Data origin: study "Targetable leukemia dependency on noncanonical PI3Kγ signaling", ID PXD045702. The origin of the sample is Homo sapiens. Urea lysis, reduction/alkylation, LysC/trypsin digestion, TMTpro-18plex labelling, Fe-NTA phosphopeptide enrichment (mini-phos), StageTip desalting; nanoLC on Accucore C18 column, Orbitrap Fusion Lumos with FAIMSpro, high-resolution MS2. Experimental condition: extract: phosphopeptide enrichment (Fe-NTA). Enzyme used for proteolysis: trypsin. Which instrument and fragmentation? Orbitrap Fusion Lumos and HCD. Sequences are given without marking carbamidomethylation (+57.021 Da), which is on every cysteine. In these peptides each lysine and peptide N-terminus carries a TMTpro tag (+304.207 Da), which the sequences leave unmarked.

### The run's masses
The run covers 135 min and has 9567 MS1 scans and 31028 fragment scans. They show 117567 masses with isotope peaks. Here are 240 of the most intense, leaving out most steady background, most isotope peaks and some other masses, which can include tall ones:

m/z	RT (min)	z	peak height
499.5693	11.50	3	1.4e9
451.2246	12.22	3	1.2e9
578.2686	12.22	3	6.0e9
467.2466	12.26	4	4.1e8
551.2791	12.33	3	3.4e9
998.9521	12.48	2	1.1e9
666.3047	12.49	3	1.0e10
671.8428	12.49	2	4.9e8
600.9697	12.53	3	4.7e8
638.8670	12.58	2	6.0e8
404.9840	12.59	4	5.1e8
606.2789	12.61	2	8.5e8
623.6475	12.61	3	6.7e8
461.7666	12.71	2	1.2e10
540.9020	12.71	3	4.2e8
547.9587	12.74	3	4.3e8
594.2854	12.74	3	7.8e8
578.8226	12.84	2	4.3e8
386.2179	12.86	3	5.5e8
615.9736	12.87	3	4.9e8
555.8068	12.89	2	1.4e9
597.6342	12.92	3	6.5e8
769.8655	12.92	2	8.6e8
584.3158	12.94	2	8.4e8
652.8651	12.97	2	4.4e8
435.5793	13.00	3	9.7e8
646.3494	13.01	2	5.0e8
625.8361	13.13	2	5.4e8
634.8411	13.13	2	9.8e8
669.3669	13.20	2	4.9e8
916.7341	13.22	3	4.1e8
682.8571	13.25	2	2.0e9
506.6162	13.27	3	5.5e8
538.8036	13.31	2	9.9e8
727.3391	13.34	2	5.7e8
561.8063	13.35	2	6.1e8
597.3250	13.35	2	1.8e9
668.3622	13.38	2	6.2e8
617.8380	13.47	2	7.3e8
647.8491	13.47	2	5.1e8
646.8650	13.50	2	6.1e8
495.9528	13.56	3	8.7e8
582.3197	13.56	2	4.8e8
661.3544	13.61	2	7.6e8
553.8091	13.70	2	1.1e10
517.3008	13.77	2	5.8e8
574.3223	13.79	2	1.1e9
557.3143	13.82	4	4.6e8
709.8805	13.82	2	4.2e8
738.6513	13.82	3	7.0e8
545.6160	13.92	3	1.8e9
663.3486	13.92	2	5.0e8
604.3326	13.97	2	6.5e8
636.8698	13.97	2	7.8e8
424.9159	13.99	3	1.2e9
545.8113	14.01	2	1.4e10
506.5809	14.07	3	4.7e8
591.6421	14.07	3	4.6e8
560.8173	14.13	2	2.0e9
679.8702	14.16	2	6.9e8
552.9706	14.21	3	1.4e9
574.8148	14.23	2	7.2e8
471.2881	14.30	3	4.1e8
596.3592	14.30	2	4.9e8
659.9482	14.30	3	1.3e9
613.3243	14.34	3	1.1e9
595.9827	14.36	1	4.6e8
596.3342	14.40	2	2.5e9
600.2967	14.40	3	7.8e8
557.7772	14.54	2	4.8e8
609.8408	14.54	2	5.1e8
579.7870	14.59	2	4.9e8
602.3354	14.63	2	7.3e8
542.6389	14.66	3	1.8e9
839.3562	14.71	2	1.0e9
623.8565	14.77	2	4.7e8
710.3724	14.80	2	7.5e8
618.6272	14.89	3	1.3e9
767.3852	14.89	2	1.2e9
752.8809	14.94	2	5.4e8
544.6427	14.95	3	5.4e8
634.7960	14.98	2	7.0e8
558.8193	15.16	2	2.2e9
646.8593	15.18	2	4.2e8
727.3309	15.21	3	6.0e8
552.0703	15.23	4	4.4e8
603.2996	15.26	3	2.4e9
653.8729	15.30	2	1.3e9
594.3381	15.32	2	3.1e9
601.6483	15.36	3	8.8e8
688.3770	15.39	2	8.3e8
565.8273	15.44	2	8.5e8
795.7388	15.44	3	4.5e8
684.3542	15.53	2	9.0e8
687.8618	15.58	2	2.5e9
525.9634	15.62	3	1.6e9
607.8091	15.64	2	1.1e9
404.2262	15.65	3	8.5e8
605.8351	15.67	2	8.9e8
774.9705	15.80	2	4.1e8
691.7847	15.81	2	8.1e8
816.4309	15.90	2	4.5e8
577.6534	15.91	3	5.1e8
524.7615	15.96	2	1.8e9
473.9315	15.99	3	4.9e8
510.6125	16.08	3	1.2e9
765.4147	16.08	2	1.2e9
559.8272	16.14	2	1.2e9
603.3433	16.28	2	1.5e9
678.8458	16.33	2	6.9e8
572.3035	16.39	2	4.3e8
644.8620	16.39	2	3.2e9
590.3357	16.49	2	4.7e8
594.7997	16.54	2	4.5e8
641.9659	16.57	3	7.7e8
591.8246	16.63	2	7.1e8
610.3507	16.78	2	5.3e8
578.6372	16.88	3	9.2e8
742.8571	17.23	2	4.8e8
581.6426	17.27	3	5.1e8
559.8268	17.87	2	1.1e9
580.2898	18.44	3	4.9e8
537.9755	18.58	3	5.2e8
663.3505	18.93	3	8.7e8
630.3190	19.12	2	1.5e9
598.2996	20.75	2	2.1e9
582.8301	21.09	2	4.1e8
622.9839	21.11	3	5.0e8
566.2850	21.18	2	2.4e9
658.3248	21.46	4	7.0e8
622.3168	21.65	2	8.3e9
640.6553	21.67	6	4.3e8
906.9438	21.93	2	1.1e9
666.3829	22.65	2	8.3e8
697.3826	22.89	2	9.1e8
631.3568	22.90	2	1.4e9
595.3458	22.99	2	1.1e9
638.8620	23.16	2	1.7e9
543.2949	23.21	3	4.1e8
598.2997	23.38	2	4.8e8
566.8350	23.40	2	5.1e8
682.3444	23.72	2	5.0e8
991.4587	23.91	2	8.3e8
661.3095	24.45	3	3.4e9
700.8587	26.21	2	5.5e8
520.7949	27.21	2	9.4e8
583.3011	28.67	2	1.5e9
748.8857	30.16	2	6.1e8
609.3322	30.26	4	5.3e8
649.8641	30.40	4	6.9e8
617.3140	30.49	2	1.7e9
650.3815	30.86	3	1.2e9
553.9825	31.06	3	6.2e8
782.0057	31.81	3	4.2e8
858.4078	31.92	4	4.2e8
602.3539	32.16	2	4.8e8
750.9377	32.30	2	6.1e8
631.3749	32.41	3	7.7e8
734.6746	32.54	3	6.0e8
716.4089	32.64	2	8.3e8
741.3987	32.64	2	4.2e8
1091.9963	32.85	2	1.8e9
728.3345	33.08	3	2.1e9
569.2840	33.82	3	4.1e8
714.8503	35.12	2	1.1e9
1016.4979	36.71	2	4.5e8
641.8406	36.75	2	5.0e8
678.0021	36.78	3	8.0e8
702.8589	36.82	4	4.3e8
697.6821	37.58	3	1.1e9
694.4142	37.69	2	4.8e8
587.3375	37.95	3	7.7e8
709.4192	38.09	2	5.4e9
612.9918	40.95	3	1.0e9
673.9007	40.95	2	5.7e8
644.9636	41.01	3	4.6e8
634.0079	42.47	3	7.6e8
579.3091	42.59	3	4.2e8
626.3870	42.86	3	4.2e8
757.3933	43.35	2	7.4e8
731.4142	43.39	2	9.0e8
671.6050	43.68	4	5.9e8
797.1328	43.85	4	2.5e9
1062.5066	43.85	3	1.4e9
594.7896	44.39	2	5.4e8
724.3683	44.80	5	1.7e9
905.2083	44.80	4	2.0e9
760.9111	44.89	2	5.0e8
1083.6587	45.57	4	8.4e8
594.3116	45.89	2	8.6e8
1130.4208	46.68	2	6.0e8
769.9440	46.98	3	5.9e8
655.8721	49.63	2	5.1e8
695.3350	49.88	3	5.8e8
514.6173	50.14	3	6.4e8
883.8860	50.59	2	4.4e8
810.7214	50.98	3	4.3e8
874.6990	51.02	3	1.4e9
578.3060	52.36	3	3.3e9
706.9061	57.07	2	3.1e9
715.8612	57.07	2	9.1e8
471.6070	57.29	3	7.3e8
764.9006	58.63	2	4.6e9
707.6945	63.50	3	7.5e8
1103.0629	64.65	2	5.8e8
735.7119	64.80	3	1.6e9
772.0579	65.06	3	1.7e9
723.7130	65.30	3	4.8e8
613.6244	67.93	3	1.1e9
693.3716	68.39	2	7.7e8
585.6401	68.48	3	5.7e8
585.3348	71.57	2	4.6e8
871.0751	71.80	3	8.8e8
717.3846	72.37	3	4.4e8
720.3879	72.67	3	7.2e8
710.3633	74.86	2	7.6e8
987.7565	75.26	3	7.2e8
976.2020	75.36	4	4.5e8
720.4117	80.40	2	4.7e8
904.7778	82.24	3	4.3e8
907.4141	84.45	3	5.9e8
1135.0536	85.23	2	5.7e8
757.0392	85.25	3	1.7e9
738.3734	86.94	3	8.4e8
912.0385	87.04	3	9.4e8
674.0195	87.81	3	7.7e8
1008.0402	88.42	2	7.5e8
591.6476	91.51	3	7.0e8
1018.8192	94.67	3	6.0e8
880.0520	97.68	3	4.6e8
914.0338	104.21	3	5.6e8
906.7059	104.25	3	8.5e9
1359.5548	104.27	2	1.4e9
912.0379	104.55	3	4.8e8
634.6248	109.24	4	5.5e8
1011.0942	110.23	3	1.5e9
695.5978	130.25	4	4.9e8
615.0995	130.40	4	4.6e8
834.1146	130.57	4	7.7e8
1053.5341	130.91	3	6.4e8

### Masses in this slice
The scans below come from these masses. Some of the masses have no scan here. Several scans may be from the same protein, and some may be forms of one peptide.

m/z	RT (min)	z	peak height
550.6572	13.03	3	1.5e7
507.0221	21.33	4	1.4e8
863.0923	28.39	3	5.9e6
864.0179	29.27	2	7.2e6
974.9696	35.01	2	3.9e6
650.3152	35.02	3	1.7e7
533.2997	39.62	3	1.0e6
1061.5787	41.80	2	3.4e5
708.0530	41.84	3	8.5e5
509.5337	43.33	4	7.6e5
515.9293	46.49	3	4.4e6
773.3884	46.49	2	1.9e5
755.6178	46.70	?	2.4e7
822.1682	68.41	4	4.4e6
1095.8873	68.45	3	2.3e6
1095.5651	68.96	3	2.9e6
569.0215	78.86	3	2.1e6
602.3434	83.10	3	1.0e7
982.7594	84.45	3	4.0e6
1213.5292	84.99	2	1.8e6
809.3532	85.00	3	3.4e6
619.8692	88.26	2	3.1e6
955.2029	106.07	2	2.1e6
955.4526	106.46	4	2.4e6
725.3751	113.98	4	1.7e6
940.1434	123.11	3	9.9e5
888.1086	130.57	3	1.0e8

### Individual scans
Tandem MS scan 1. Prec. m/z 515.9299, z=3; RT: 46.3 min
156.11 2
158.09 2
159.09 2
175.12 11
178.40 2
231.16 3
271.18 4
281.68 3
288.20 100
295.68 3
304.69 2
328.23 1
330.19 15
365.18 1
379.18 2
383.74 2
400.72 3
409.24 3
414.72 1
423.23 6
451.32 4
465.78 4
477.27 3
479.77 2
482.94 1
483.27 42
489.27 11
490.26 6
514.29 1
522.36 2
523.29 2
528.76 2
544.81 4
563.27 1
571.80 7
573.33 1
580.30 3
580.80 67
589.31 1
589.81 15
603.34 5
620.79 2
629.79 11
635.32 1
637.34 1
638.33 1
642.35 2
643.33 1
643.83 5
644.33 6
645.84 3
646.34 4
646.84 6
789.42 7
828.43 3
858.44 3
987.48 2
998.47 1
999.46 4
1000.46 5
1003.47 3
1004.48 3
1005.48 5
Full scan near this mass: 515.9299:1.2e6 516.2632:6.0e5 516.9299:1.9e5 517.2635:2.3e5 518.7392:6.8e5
Fragment assignments: {"175.12": "y1 +R", "288.20": "y2 +I", "490.26": "y4 +SD", "603.34": "y5 +I", "789.42": "y6 +W", "231.16": "b1^2 +R", "295.68": "b2^2 +E", "379.18": "b3^2 +S[+79.9663]", "528.76": "b5^2 +WI", "629.79": "b7^2 +SD", "158.09": "y1-NH3", "271.18": "y2-NH3", "858.44": "y7-H3PO4", "987.48": "y8-H3PO4", "573.33": "b2-NH3", "330.19": "b3-H3PO4^2", "423.23": "b4-H3PO4^2", "479.77": "b5-H3PO4^2", "523.29": "b6-H3PO4^2", "563.27": "b6-H2O^2", "580.80": "b7-H3PO4^2", "620.79": "b7-H2O^2", "637.34": "b8-H3PO4^2", "483.27": "p-H3PO4^3", "159.09": "imm. W"}
Best candidate: RES[+79.9663]WISDIR
Confidence: confident, 99%

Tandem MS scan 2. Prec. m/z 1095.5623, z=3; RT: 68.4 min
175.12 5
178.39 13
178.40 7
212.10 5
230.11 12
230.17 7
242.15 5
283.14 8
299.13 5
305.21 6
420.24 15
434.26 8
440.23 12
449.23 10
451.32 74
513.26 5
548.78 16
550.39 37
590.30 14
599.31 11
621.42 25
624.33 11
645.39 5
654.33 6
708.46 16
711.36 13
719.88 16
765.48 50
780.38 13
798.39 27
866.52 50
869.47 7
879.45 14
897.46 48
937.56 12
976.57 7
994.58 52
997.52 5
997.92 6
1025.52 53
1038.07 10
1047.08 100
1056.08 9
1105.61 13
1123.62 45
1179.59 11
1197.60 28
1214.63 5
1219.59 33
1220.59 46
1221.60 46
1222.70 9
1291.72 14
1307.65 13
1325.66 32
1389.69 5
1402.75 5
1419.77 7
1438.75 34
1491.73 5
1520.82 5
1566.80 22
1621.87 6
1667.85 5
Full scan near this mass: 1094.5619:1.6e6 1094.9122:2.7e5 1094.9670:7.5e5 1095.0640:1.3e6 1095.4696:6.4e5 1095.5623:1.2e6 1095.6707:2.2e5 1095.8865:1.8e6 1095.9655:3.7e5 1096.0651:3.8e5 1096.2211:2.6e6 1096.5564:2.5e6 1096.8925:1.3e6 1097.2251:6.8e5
Fragment assignments: {"451.32": "y1 +K", "550.39": "y2 +V", "621.42": "y3 +A", "708.46": "y4 +S", "765.48": "y5 +G", "866.52": "y6 +T", "937.56": "y7 +A", "994.58": "y8 +G", "1123.62": "y9 +E", "1222.70": "y10 +V", "1389.69": "y11 +S[+79.9663]", "976.57": "y8-H2O", "1105.61": "y9-H2O", "1291.72": "y11-H3PO4", "1520.82": "y13-H3PO4", "1621.87": "y14-H3PO4", "780.38": "b5-NH3", "879.45": "b6-NH3", "1179.59": "b9-NH3", "1307.65": "b10-NH3", "212.10": "int GAT-H2O", "230.11": "int GAT", "305.21": "whole tag"}
Best candidate: NGFSSVQATQLQTTQS[+79.9663]VEGATGSAVK
Confidence: confident, 98%

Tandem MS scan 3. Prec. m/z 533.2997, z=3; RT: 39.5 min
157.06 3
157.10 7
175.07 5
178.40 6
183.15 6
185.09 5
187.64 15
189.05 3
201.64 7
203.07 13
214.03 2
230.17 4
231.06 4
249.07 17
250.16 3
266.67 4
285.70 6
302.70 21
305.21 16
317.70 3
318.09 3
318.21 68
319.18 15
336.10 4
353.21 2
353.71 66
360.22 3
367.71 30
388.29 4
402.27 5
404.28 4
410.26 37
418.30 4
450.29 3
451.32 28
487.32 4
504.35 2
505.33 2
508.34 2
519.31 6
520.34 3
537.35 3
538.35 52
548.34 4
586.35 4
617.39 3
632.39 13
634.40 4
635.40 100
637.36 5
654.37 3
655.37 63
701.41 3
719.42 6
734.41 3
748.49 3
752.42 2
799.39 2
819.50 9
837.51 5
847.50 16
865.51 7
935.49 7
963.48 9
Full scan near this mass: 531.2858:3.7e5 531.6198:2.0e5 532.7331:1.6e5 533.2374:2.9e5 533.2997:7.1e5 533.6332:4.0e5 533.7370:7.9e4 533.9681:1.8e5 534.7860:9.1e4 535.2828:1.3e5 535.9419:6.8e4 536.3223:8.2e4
Fragment assignments: {"451.32": "y1 +K", "538.35": "y2 +S", "635.40": "y3 +P", "318.21": "y3^2", "748.49": "y4 +L", "402.27": "b1 +P", "586.35": "b3 +PS", "963.48": "b6 +S[+79.9663]PL", "520.34": "y2-H2O", "617.39": "y3-H2O", "655.37": "b4-H3PO4", "752.42": "b5-H3PO4", "865.51": "b6-H3PO4", "935.49": "a6", "157.10": "int PS-CO", "185.09": "int PS", "305.21": "whole tag"}
Best candidate: PPSS[+79.9663]PLPSK
Confidence: confident, 98%

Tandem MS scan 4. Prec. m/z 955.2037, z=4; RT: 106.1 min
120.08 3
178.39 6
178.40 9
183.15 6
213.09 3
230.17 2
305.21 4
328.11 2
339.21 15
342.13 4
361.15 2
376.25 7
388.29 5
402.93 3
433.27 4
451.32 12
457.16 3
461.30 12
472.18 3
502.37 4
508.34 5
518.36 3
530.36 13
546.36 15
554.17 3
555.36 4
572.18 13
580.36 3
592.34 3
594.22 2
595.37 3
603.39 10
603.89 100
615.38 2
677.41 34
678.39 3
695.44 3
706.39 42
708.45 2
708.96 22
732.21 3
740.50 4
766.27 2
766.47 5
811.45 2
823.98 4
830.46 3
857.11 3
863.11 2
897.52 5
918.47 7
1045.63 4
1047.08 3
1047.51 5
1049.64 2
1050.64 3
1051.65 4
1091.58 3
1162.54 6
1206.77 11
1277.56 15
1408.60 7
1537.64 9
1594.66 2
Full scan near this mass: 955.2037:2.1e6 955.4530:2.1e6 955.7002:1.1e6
Fragment assignments: {"451.32": "y1 +K", "580.36": "y2 +E", "677.41": "y3 +P", "339.21": "y3^2", "555.36": "y4^2 +K", "1206.77": "y5 +P", "603.89": "y5^2", "402.93": "y5^3", "708.96": "y7^2 +PI", "766.47": "y8^2 +D", "823.98": "y9^2 +D", "897.52": "y10^2 +F", "376.25": "b1 +A", "433.27": "b2 +G", "546.36": "b3 +L", "706.39": "b4 +C", "918.47": "b6 +PD", "1047.51": "b7 +E", "1162.54": "b8 +D", "1277.56": "b9 +D", "1408.60": "b10 +M", "1537.64": "b11 +E", "1594.66": "b12 +G", "595.37": "y5-NH3^2", "1091.58": "y14-H3PO4^2", "518.36": "a3", "678.39": "a4", "213.09": "int PD", "328.11": "int DDP", "342.13": "int PDE", "457.16": "int PDED", "502.37": "int PK-CO", "530.36": "int PK", "572.18": "int PDEDD", "740.50": "int PIPK", "120.08": "imm. F", "305.21": "whole tag"}
Best candidate: AGLCPDEDDMEGDS[+79.9663]FFDDPIPKPEK selected as M+1
Confidence: confident, 99%

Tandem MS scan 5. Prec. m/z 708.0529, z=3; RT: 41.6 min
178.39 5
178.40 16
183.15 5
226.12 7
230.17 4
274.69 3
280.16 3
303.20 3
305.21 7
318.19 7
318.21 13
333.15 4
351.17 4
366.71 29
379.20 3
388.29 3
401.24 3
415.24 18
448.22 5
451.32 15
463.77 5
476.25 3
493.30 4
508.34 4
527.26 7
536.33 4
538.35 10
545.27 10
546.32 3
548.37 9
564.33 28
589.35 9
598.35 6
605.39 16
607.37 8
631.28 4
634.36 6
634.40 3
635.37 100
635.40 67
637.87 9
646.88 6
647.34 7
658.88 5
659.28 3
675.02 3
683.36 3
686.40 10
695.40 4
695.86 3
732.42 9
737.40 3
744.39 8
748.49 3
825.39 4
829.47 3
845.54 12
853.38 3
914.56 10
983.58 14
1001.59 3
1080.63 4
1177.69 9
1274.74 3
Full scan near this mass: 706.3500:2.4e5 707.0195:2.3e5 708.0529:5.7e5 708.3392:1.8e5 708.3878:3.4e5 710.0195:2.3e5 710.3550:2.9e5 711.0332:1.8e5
Relative to scan 3, this peptide measures about 524.26 Da heavier. Shared peaks include that scan's y1, y2, y3, y3^2 and y4.
Fragment assignments: {"451.32": "y1 +K", "538.35": "y2 +S", "635.40": "y3 +P", "318.21": "y3^2", "748.49": "y4 +L", "845.54": "y5 +P", "647.34": "y9^2", "695.86": "y10^2 +P", "744.39": "y11^2 +P", "493.30": "b2 +ST", "564.33": "b3 +A", "635.37": "b4 +A", "732.42": "b5 +P", "829.47": "b6 +P", "914.56": "y6-H3PO4", "1001.59": "y7-H3PO4", "598.35": "y9-H3PO4^2", "646.88": "y10-H3PO4^2", "695.40": "y11-H3PO4^2", "546.32": "b3-H2O", "536.33": "a3", "607.37": "a4", "379.20": "int PPPS", "476.25": "int PPPPS", "659.28": "int PPSS[+79.9663]PL", "305.21": "whole tag"}
Best candidate: STAAPPPPSS[+79.9663]PLPSK
Confidence: fairly confident, 95%
Other possibilities: STAAPPPPS[+79.9663]SPLPSK (doubtful, 5%)

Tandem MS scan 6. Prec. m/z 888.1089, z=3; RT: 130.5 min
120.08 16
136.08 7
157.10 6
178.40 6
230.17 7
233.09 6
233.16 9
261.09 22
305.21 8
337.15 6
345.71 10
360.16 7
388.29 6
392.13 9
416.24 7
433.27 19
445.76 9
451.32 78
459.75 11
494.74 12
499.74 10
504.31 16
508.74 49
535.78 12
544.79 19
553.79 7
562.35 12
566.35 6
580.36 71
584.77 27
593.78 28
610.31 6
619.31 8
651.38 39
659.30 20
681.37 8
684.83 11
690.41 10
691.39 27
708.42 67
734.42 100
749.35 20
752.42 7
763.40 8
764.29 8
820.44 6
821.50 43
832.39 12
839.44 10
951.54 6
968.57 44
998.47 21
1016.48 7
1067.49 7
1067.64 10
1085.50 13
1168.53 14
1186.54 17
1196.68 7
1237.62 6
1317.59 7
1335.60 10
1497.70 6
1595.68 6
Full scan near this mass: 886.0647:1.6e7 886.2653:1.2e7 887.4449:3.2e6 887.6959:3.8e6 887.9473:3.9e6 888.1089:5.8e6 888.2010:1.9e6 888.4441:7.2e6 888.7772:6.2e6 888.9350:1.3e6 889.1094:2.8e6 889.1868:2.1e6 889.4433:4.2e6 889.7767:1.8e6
Fragment assignments: {"451.32": "y1 +K", "580.36": "y2 +E", "708.42": "y3 +Q", "821.50": "y4 +L", "968.57": "y5 +F", "1067.64": "y6 +V", "1196.68": "y7 +E", "433.27": "b1 +Q", "504.31": "b2 +A", "651.38": "b3 +F", "832.39": "b4 +T[+79.9663]", "1016.48": "b6 +PS", "1335.60": "b9 +STM", "1595.68": "b11 +ME", "562.35": "y2-H2O", "690.41": "y3-H2O", "691.39": "y3-NH3", "345.71": "y3-H2O^2", "951.54": "y5-NH3", "734.42": "b4-H3PO4", "998.47": "b6-H2O", "1085.50": "b7-H2O", "1186.54": "b8-H2O", "1237.62": "b9-H3PO4", "1317.59": "b9-H2O", "1497.70": "b11-H3PO4", "233.09": "int TM", "261.09": "int ME", "360.16": "int MEV", "392.13": "int MME", "120.08": "imm. F", "305.21": "whole tag"}
Best candidate: QAFT[+79.9663]PSSTMMEVFLQEK
Confidence: confident, 99%

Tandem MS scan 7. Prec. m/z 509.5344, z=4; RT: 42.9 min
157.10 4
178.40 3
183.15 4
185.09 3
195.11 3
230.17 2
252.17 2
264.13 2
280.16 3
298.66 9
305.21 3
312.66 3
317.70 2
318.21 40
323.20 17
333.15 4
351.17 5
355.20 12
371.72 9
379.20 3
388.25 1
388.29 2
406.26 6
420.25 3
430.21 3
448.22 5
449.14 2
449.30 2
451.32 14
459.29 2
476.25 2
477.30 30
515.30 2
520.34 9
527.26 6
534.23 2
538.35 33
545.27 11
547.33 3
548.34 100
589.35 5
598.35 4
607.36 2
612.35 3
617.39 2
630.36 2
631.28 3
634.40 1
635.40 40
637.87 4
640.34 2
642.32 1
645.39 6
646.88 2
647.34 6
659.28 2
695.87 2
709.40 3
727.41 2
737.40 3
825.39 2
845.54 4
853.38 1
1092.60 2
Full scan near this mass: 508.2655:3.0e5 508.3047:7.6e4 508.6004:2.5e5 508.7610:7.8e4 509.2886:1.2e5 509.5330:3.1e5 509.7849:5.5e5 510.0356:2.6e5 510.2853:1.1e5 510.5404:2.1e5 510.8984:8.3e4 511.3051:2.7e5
Compared with scan 5, the neutral mass is about 87.03 Da lighter. Shared peaks include that scan's y1, y2, y3, y3^2, y5, y9^2 and y10^2. Shifted by that mass: scan 5's b2 to 406.26 (b1 here), b3 to 477.30 (b2 here), b4 to 548.34 (b3 here), b5 to 645.39 (b4 here).
Fragment assignments: {"451.32": "y1 +K", "538.35": "y2 +S", "635.40": "y3 +P", "318.21": "y3^2", "845.54": "y5 +PL", "647.34": "y9^2", "695.87": "y10^2 +P", "406.26": "b1 +T", "477.30": "b2 +A", "548.34": "b3 +A", "645.39": "b4 +P", "617.39": "y3-H2O", "598.35": "y9-H3PO4^2", "646.88": "y10-H3PO4^2", "459.29": "b2-H2O", "1092.60": "b9-H3PO4", "449.30": "a2", "520.34": "a3", "157.10": "int PS-CO", "185.09": "int PS", "195.11": "int PP", "379.20": "int PPPS", "449.14": "int PPSS[+79.9663]", "476.25": "int PPPPS", "659.28": "int PPSS[+79.9663]PL", "305.21": "whole tag"}
Best candidate: TAAPPPPSS[+79.9663]PLPSK
Confidence: leaning, 80%
Other possibilities: TAAPPPPS[+79.9663]SPLPSK (doubtful, 20%)

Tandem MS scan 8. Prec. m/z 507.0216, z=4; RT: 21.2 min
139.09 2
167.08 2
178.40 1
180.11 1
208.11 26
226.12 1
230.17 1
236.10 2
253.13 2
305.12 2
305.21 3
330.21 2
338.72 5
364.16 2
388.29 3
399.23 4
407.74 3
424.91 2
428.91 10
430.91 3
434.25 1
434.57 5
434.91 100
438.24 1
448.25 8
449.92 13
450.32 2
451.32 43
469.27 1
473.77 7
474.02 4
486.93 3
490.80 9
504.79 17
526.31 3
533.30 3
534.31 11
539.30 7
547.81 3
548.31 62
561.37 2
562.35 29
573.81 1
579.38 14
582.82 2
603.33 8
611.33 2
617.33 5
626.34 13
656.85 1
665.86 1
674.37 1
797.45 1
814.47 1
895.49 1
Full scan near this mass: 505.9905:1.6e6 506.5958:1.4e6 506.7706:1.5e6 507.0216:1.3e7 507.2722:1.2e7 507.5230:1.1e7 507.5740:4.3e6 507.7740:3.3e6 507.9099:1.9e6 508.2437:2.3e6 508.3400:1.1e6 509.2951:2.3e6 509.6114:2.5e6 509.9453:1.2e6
Fragment assignments: {"451.32": "y1 +K", "579.38": "y2 +Q", "338.72": "y3^2 +P", "895.49": "b5", "448.25": "b5^2", "504.79": "b6^2 +I", "561.37": "y2-H2O", "562.35": "y2-NH3", "330.21": "y3-NH3^2", "539.30": "b7-H3PO4^2", "582.82": "b8-H3PO4^2", "626.34": "b9-H3PO4^2", "305.21": "whole tag"}
Best candidate: RYPSSIS[+79.9663]SSPQK
Confidence: tentative, 45%
Other possibilities: RYPSSISSS[+79.9663]PQK (doubtful, 30%); RYPSSISS[+79.9663]SPQK (doubtful, 20%)

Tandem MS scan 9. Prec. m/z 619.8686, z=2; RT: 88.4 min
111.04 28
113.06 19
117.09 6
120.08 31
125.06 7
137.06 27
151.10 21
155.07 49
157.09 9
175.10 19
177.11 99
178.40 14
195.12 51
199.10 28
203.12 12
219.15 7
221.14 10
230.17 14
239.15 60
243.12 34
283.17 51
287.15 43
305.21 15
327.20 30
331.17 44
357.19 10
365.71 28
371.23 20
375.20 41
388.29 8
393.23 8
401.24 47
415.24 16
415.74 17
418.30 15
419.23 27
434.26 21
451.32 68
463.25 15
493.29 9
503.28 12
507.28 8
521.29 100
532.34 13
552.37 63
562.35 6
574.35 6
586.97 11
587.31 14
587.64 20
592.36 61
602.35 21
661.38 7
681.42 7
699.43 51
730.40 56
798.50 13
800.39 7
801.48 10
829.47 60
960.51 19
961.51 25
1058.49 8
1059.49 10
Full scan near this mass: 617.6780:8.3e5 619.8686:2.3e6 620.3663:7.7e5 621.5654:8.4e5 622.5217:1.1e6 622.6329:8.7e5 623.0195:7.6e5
Fragment assignments: no ion series assigned
Best candidate: unidentified

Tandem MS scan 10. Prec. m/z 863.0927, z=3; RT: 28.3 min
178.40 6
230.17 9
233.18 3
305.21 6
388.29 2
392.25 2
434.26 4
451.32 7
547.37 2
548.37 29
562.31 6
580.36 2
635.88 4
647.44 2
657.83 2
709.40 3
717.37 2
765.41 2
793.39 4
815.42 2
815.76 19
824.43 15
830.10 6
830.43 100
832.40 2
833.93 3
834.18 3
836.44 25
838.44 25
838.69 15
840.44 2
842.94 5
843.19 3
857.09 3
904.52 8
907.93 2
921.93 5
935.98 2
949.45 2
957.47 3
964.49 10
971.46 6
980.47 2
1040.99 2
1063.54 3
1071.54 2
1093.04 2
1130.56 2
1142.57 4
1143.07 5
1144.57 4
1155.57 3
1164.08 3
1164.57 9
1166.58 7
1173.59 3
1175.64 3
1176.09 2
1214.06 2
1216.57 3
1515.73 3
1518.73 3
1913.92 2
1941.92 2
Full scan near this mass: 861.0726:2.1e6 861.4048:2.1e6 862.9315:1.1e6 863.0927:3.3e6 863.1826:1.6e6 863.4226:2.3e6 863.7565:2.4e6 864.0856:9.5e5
Fragment assignments: {"451.32": "y1 +K", "548.37": "y2 +P", "647.44": "y3 +V", "904.52": "y5 +PC", "1175.64": "y8 +PSS", "935.98": "y14^2", "964.49": "y15^2 +G", "392.25": "b1 +S", "562.31": "b3-H3PO4", "657.83": "b10-H3PO4^2", "793.39": "b13-H3PO4^2", "921.93": "b15-H3PO4^2", "1941.92": "b16-H3PO4", "971.46": "b16-H3PO4^2", "830.43": "p-H3PO4^3", "857.09": "p-H2O^3", "305.21": "whole tag"}
Best candidate: STS[+79.9663]GPRPGCQPSSPCVPK
Confidence: leaning, 65%
Other possibilities: ST[+79.9663]SGPRPGCQPSSPCVPK (doubtful, 20%)

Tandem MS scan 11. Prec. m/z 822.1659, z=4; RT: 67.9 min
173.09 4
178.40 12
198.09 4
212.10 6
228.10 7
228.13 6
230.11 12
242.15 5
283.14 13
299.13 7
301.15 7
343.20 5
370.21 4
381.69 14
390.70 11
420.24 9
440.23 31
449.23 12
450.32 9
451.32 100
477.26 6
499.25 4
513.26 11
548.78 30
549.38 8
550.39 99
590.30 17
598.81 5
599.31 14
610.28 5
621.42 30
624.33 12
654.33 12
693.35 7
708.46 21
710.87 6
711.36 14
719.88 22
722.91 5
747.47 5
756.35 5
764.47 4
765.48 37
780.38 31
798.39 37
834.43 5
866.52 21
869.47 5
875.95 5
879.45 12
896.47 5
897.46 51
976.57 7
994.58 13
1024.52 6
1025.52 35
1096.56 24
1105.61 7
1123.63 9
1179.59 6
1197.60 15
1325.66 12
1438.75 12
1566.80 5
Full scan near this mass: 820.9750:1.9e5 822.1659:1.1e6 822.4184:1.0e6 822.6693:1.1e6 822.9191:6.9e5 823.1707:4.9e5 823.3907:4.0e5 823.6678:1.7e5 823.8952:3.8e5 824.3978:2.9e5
Compared with scan 2, the neutral mass is about 0.97 Da heavier. Recurring here: that scan's y1, y2, y3, y4, y5, y6, y8 and y9.
Fragment assignments: {"451.32": "y1 +K", "550.39": "y2 +V", "621.42": "y3 +A", "708.46": "y4 +S", "765.48": "y5 +G", "866.52": "y6 +T", "994.58": "y8 +GA", "1123.63": "y9 +E", "420.24": "b1 +N[+0.9840]", "477.26": "b2 +G", "624.33": "b3 +F", "711.36": "b4 +S", "798.39": "b5 +S", "897.46": "b6 +V", "1025.52": "b7 +Q", "1096.56": "b8 +A", "1197.60": "b9 +T", "1325.66": "b10 +Q", "1438.75": "b11 +L", "1566.80": "b12 +Q", "747.47": "y5-H2O", "976.57": "y8-H2O", "1105.61": "y9-H2O", "693.35": "b4-H2O", "780.38": "b5-H2O", "879.45": "b6-H2O", "1179.59": "b9-H2O", "869.47": "a6", "173.09": "int AT", "212.10": "int TQ-H2O", "228.13": "int VQ", "230.11": "int TQ", "242.15": "int QL", "283.14": "int QAT-H2O", "301.15": "int QAT", "343.20": "int TQL", "370.21": "int QLQ"}
Best candidate: N[+0.9840]GFSSVQATQLQT[+79.9663]TQSVEGATGSAVK
Confidence: fairly confident, 90%

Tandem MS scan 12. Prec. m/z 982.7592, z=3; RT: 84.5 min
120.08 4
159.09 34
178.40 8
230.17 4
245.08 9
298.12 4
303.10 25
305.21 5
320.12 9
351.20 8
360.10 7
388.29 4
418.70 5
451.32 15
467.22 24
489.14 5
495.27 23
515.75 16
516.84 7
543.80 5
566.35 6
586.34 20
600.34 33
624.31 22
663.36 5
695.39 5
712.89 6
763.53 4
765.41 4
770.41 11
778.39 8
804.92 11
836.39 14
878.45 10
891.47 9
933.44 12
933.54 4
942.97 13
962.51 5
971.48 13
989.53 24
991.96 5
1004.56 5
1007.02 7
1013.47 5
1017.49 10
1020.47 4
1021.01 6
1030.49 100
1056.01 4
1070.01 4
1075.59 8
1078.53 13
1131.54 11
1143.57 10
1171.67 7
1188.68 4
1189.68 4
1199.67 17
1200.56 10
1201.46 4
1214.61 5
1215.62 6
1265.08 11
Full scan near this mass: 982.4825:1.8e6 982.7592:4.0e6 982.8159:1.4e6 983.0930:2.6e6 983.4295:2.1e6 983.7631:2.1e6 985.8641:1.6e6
Fragment assignments: {"320.12": "y2 +WD", "989.53": "b6", "495.27": "b6^2", "543.80": "b7^2 +P", "1199.67": "b8 +L", "600.34": "b8^2", "712.89": "b10^2 +PQ", "770.41": "b11^2 +D", "991.96": "b14^2 +S[+79.9663]FE", "1020.47": "b15^2 +G", "1070.01": "b16^2 +V", "804.92": "b12-H3PO4^2", "878.45": "b13-H3PO4^2", "942.97": "b14-H3PO4^2", "971.48": "b15-H3PO4^2", "1021.01": "b16-H3PO4^2", "1078.53": "b17-H3PO4^2", "1200.56": "b19-H3PO4^2", "1265.08": "b20-H3PO4^2", "1171.67": "a8", "360.10": "int DED", "489.14": "int DEDE", "120.08": "imm. F", "159.09": "imm. W", "305.21": "whole tag"}
Best candidate: LGNREDPLPQDS[+79.9663]FEGVDEDEWD
Confidence: confident, 99%

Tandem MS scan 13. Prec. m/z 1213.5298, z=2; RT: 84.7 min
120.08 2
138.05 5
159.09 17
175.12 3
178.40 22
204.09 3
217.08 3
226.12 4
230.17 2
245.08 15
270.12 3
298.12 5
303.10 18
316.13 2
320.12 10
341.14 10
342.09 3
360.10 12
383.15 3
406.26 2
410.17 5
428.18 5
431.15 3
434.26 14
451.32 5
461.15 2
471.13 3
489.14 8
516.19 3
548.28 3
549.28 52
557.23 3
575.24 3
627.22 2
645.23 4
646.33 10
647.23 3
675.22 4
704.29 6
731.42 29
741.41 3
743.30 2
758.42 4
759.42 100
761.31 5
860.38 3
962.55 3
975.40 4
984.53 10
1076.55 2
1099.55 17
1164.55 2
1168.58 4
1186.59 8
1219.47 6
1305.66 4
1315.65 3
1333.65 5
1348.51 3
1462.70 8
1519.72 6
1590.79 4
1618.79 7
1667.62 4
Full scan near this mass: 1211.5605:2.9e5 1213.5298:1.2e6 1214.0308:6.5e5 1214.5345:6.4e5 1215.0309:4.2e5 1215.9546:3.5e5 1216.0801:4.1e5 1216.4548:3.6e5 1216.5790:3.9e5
Fragment assignments: {"320.12": "y2 +WD", "1667.62": "y14", "434.26": "b1 +E", "549.28": "b2 +D", "646.33": "b3 +P", "759.42": "b4 +L", "984.53": "b6 +PQ", "1099.55": "b7 +D", "1186.59": "b8 +S", "1333.65": "b9 +F", "1462.70": "b10 +E", "1519.72": "b11 +G", "1618.79": "b12 +V", "431.15": "y3-H2O", "675.22": "y5-H2O", "741.41": "b4-H2O", "1168.58": "b8-H2O", "1315.65": "b9-H2O", "406.26": "a1", "731.42": "a4", "1305.66": "a9", "1590.79": "a12", "217.08": "int DE-CO", "226.12": "int PQ", "245.08": "int DE", "298.12": "int EW-H2O", "316.13": "int EW", "341.14": "int PQD", "342.09": "int DED-H2O", "360.10": "int DED", "428.18": "int PQDS", "489.14": "int DEDE", "575.24": "int PQDSF", "704.29": "int PQDSFE", "120.08": "imm. F", "159.09": "imm. W"}
Best candidate: EDPLPQDSFEGVDEDEWD
Confidence: confident, 99%

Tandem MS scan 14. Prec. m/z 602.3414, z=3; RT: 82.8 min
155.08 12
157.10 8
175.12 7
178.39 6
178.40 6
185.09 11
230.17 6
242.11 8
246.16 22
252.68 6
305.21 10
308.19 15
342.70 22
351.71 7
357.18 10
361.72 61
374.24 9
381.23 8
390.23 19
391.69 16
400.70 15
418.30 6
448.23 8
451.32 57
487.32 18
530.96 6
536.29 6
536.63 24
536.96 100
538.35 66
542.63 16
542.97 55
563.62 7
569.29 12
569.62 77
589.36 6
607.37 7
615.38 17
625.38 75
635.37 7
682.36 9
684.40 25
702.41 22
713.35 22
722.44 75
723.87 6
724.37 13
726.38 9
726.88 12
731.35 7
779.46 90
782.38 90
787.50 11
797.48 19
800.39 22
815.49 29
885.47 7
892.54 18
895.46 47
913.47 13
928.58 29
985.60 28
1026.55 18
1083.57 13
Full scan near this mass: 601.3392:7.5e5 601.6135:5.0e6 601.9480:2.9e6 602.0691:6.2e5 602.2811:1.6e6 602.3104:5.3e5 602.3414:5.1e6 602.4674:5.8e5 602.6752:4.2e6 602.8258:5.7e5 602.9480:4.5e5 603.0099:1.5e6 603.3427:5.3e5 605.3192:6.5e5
Fragment assignments: {"451.32": "y1 +K", "538.35": "y2 +S", "625.38": "y3 +S", "722.44": "y4 +P", "361.72": "y4^2", "779.46": "y5 +G", "390.23": "y5^2", "892.54": "y6 +L", "713.35": "b3 +S[+79.9663]LQ", "800.39": "b4 +S", "913.47": "b5 +L", "1026.55": "b6 +L", "1083.57": "b7 +G", "607.37": "y3-H2O", "381.23": "y5-H2O^2", "487.32": "b2-H3PO4", "615.38": "b3-H3PO4", "702.41": "b4-H3PO4", "782.38": "b4-H2O", "815.49": "b5-H3PO4", "895.46": "b5-H2O", "928.58": "b6-H3PO4", "985.60": "b7-H3PO4", "885.47": "a5", "155.08": "int GP", "157.10": "int PS-CO", "185.09": "int PS", "242.11": "int GPS", "305.21": "whole tag"}
Best candidate: S[+79.9663]LQSLLGPSSK
Confidence: confident, 99%

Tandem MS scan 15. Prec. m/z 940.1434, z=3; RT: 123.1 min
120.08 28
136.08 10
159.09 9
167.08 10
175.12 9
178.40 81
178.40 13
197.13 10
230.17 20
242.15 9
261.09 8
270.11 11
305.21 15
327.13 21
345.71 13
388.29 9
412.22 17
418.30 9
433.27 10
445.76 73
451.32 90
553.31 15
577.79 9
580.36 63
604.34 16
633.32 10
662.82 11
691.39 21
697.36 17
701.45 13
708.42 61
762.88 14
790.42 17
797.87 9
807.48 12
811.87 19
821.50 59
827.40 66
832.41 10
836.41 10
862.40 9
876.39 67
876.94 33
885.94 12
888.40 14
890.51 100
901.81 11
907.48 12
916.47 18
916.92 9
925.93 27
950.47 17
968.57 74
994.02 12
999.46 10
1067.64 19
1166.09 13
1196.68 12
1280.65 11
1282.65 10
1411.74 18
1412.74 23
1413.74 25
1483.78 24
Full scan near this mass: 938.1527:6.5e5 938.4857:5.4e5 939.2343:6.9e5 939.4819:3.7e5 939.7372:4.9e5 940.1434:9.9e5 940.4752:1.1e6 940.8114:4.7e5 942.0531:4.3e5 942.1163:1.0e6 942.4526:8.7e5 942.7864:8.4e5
Compared with scan 6, this peptide measures about 156.10 Da heavier. Recurring here: that scan's y1, y2, y3, y4, y5, y6 and y7. Shifted by that mass: that scan's b3 to 807.48 (b4 here).
Fragment assignments: {"451.32": "y1 +K", "580.36": "y2 +E", "708.42": "y3 +Q", "821.50": "y4 +L", "968.57": "y5 +F", "1067.64": "y6 +V", "1196.68": "y7 +E", "807.48": "b4", "811.87": "b11^2", "876.39": "b12^2 +E", "925.93": "b13^2 +V", "999.46": "b14^2 +F", "691.39": "y3-NH3", "345.71": "y3-H2O^2", "890.51": "b5-H3PO4", "445.76": "b5-H3PO4^2", "577.79": "b7-H2O^2", "697.36": "b10-H3PO4^2", "762.88": "b11-H3PO4^2", "827.40": "b12-H3PO4^2", "876.94": "b13-H3PO4^2", "916.92": "b13-H2O^2", "950.47": "b14-H3PO4^2", "907.48": "p-H3PO4^3", "242.15": "int LQ", "261.09": "int ME", "120.08": "imm. F", "305.21": "whole tag"}
Best candidate: RQAFT[+79.9663]PSSTMMEVFLQEK
Confidence: confident, 98%

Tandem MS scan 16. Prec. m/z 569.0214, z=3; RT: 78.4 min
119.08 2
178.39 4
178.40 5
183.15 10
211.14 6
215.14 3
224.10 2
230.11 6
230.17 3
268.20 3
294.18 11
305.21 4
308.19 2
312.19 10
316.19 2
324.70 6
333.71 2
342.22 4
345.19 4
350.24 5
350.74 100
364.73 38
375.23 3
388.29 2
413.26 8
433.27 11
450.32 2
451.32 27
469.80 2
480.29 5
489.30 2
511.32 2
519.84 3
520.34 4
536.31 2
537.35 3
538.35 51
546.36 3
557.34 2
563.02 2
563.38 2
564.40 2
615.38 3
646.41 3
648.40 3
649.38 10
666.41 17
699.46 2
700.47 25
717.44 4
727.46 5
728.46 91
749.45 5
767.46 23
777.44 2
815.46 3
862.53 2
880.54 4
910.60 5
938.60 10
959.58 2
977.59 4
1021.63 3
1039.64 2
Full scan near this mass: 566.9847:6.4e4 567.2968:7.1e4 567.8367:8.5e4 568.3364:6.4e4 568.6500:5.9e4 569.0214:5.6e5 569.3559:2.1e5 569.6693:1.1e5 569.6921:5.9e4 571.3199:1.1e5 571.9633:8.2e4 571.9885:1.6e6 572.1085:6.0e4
Fragment assignments: {"451.32": "y1 +K", "538.35": "y2 +S", "666.41": "y3 +Q", "333.71": "y3^2", "767.46": "y4 +T", "880.54": "y5 +L", "977.59": "y6 +P", "489.30": "y6^2", "433.27": "b1 +Q", "546.36": "b2 +L", "615.38": "b3 +S[-18.0106]", "728.46": "b4 +L", "938.60": "b6 +PL", "1039.64": "b7 +T", "520.34": "y2-H2O", "648.40": "y3-H2O", "649.38": "y3-NH3", "324.70": "y3-H2O^2", "749.45": "y4-H2O", "375.23": "y4-H2O^2", "862.53": "y5-H2O", "959.58": "y6-H2O", "480.29": "y6-H2O^2", "1021.63": "b7-H2O", "700.47": "a4", "910.60": "a6", "563.02": "p-H2O^3", "183.15": "int LP-CO", "211.14": "int LP", "215.14": "int LT", "230.11": "int TQ", "294.18": "int PLT-H2O", "312.19": "int PLT", "305.21": "whole tag"}
Best candidate: QLS[-18.0106]LPLTQSK
Confidence: fairly confident, 90%

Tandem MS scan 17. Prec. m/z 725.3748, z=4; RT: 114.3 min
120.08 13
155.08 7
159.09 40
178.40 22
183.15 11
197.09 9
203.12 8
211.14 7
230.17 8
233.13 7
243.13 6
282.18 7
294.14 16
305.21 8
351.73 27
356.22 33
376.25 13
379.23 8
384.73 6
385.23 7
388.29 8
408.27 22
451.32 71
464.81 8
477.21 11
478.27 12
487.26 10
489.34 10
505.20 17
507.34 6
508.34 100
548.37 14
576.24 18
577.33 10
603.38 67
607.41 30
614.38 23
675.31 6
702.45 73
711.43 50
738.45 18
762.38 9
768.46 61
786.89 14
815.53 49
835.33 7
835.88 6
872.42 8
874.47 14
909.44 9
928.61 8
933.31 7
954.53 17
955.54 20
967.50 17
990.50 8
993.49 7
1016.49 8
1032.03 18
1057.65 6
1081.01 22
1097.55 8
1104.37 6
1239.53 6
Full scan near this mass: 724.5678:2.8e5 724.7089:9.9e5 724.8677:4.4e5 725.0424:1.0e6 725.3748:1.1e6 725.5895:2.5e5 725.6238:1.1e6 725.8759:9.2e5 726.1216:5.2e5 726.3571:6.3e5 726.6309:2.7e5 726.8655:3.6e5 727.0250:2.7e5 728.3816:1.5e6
Fragment assignments: {"451.32": "y1 +K", "508.34": "y2 +G", "607.41": "y3 +V", "738.45": "y4 +M", "835.88": "y11^2", "376.25": "b1 +A", "489.34": "b2 +I", "603.38": "b3 +N", "702.45": "b4 +V", "815.53": "b5 +L", "928.61": "b6 +L", "1057.65": "b7 +E", "1016.49": "b15^2", "1081.01": "b16^2 +E", "786.89": "y11-H3PO4^2", "872.42": "y13-H3PO4^2", "993.49": "y15-H3PO4^2", "874.47": "b14-H3PO4^2", "967.50": "b15-H3PO4^2", "1032.03": "b16-H3PO4^2", "1097.55": "b17-H3PO4^2", "243.13": "int LE", "159.09": "imm. W", "305.21": "whole tag"}
Best candidate: AINVLLEGNPDTHS[+79.9663]WEMVGK
Confidence: leaning, 65%
Other possibilities: AINVLLEGNPDT[+79.9663]HSWEMVGK (doubtful, 30%)

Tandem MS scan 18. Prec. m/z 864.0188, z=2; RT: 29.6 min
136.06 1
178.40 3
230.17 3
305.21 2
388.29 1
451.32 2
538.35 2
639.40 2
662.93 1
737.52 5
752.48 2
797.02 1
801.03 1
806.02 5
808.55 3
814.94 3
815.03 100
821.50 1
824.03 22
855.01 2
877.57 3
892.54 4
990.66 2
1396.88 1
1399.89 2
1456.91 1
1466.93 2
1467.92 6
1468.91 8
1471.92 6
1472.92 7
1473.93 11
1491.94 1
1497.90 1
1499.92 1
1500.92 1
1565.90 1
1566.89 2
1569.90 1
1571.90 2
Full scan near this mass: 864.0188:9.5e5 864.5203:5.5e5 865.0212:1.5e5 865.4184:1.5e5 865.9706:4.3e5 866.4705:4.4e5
Fragment assignments: {"451.32": "y1 +K", "538.35": "y2 +S", "639.40": "y3 +T", "752.48": "y4 +L", "737.52": "b1 +K", "808.55": "b2 +A", "821.50": "y5-H3PO4", "892.54": "y6-H3PO4", "877.57": "b3-H3PO4", "990.66": "b4-H3PO4", "815.03": "p-H3PO4^2", "855.01": "p-H2O^2", "305.21": "whole tag"}
Best candidate: KAS[+79.9663]LTSK
Confidence: tentative, 50%
Other possibilities: KAS[+79.9663]ITSK (tentative, 50%)

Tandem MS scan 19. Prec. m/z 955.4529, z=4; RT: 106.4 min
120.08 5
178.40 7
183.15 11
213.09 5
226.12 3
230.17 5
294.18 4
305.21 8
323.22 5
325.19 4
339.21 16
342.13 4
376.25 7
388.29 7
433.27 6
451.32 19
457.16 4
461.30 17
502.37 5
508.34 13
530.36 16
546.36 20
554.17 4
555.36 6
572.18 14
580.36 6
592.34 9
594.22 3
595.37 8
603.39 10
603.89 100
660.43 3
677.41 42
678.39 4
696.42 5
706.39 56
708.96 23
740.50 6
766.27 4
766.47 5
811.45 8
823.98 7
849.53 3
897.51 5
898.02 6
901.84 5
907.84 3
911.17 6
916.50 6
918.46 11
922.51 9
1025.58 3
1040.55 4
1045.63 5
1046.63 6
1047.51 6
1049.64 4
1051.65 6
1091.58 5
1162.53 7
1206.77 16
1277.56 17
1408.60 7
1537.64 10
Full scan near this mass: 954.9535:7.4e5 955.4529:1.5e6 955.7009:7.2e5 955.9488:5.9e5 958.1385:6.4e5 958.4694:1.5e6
Fragment assignments: {"451.32": "y1 +K", "580.36": "y2 +E", "677.41": "y3 +P", "339.21": "y3^2", "555.36": "y4^2 +K", "1206.77": "y5 +P", "603.89": "y5^2", "660.43": "y6^2 +I", "708.96": "y7^2 +P", "766.47": "y8^2 +D", "823.98": "y9^2 +D", "897.51": "y10^2 +F", "376.25": "b1 +A", "433.27": "b2 +G", "546.36": "b3 +L", "706.39": "b4 +C", "918.46": "b6 +PD", "1047.51": "b7 +E", "1162.53": "b8 +D", "1277.56": "b9 +D", "1408.60": "b10 +M", "1537.64": "b11 +E", "595.37": "y5-NH3^2", "1091.58": "y14-H3PO4^2", "678.39": "a4", "213.09": "int PD", "342.13": "int PDE", "457.16": "int PDED", "502.37": "int PK-CO", "530.36": "int PK", "572.18": "int PDEDD", "740.50": "int PIPK", "120.08": "imm. F", "305.21": "whole tag", "898.02": "y10^2+i"}
Best candidate: AGLCPDEDDMEGDS[+79.9663]FFDDPIPKPEK selected as M+2
Confidence: confident, 99%

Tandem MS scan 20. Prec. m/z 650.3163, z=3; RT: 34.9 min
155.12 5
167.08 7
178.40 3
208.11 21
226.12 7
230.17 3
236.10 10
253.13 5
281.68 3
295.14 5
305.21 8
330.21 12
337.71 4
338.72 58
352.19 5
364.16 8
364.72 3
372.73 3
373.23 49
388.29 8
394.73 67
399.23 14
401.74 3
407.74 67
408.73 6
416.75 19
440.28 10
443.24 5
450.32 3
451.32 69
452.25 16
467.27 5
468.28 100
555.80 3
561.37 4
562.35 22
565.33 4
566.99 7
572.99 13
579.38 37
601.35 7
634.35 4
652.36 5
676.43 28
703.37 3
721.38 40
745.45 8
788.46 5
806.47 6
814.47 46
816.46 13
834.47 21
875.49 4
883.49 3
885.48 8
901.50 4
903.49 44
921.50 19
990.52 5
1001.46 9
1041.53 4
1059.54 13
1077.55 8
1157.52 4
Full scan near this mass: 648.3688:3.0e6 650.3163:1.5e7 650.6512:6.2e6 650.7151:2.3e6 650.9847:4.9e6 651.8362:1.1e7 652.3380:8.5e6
Fragment assignments: {"451.32": "y1 +K", "579.38": "y2 +Q", "676.43": "y3 +P", "338.72": "y3^2", "468.28": "b1 +Y", "565.33": "b2 +P", "652.36": "b3 +S", "561.37": "y2-H2O", "562.35": "y2-NH3", "281.68": "y2-NH3^2", "330.21": "y3-NH3^2", "745.45": "y4-H3PO4", "373.23": "y4-H3PO4^2", "416.75": "y5-H3PO4^2", "634.35": "b3-H2O", "721.38": "b4-H3PO4", "834.47": "b5-H3PO4", "921.50": "b6-H3PO4", "1001.46": "b6-H2O", "440.28": "a1", "226.12": "int PQ", "305.21": "whole tag"}
Best candidate: YPSS[+79.9663]ISSS[+79.9663]PQK
Confidence: fairly confident, 90%

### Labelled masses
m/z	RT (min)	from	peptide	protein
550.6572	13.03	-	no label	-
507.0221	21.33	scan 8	RYPSSIS[+79.9663]SSPQK (site uncertain)	UBAP2L
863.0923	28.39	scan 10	STS[+79.9663]GPRPGCQPSSPCVPK (site uncertain)	TRAFD1
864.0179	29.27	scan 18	KAS[+79.9663]LTSK (I or L uncertain)	UBAP2L (or a close relative)
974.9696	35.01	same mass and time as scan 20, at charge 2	YPSS[+79.9663]ISSS[+79.9663]PQK	UBAP2L
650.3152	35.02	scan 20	YPSS[+79.9663]ISSS[+79.9663]PQK	UBAP2L
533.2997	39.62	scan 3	PPSS[+79.9663]PLPSK	UBAP2L
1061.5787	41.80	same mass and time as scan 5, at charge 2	STAAPPPPSS[+79.9663]PLPSK (site uncertain)	UBAP2L
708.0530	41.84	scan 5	STAAPPPPSS[+79.9663]PLPSK (site uncertain)	UBAP2L
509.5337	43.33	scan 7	TAAPPPPSS[+79.9663]PLPSK (site uncertain)	UBAP2L
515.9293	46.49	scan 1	RES[+79.9663]WISDIR	CORO7
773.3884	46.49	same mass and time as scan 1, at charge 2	RES[+79.9663]WISDIR	CORO7
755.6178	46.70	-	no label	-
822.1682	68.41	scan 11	N[+0.9840]GFSSVQATQLQT[+79.9663]TQSVEGATGSAVK	UBAP2L
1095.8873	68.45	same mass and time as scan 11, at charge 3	N[+0.9840]GFSSVQATQLQT[+79.9663]TQSVEGATGSAVK	UBAP2L
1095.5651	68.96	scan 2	NGFSSVQATQLQTTQS[+79.9663]VEGATGSAVK	UBAP2L
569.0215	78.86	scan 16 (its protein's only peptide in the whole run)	QLS[-18.0106]LPLTQSK	MTMR12 (rests on one peptide)
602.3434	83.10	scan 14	S[+79.9663]LQSLLGPSSK	CORO7
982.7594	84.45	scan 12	LGNREDPLPQDS[+79.9663]FEGVDEDEWD	CORO7
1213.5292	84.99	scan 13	EDPLPQDSFEGVDEDEWD	CORO7
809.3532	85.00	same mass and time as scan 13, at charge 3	EDPLPQDSFEGVDEDEWD	CORO7
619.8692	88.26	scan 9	no label	-
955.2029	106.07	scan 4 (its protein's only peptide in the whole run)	AGLCPDEDDMEGDS[+79.9663]FFDDPIPKPEK selected as M+1	CEP43 (rests on one peptide)
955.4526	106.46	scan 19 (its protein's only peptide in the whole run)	AGLCPDEDDMEGDS[+79.9663]FFDDPIPKPEK selected as M+2	CEP43 (rests on one peptide)
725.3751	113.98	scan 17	AINVLLEGNPDTHS[+79.9663]WEMVGK (site uncertain)	UBAP2L
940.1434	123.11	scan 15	RQAFT[+79.9663]PSSTMMEVFLQEK	UBAP2L
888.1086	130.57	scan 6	QAFT[+79.9663]PSSTMMEVFLQEK	UBAP2L

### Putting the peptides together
- Scans 1, 12, 13 and 14: 4 peptides of Coronin-7 (CORO7, P57737). These scans cover residues 19-27, 462-472 and 904-925 of its 925 residues.
- Scans 2, 3, 5, 6, 7, 8, 11, 15, 17, 18 and 20: 10 peptides of Ubiquitin-associated protein 2-like (UBAP2L, Q14157). These scans cover residues 82-101, 421-438, 445-459, 491-497, 601-612 and 619-644 of its 1087 residues. 1 of the peptides could also come from a close relative.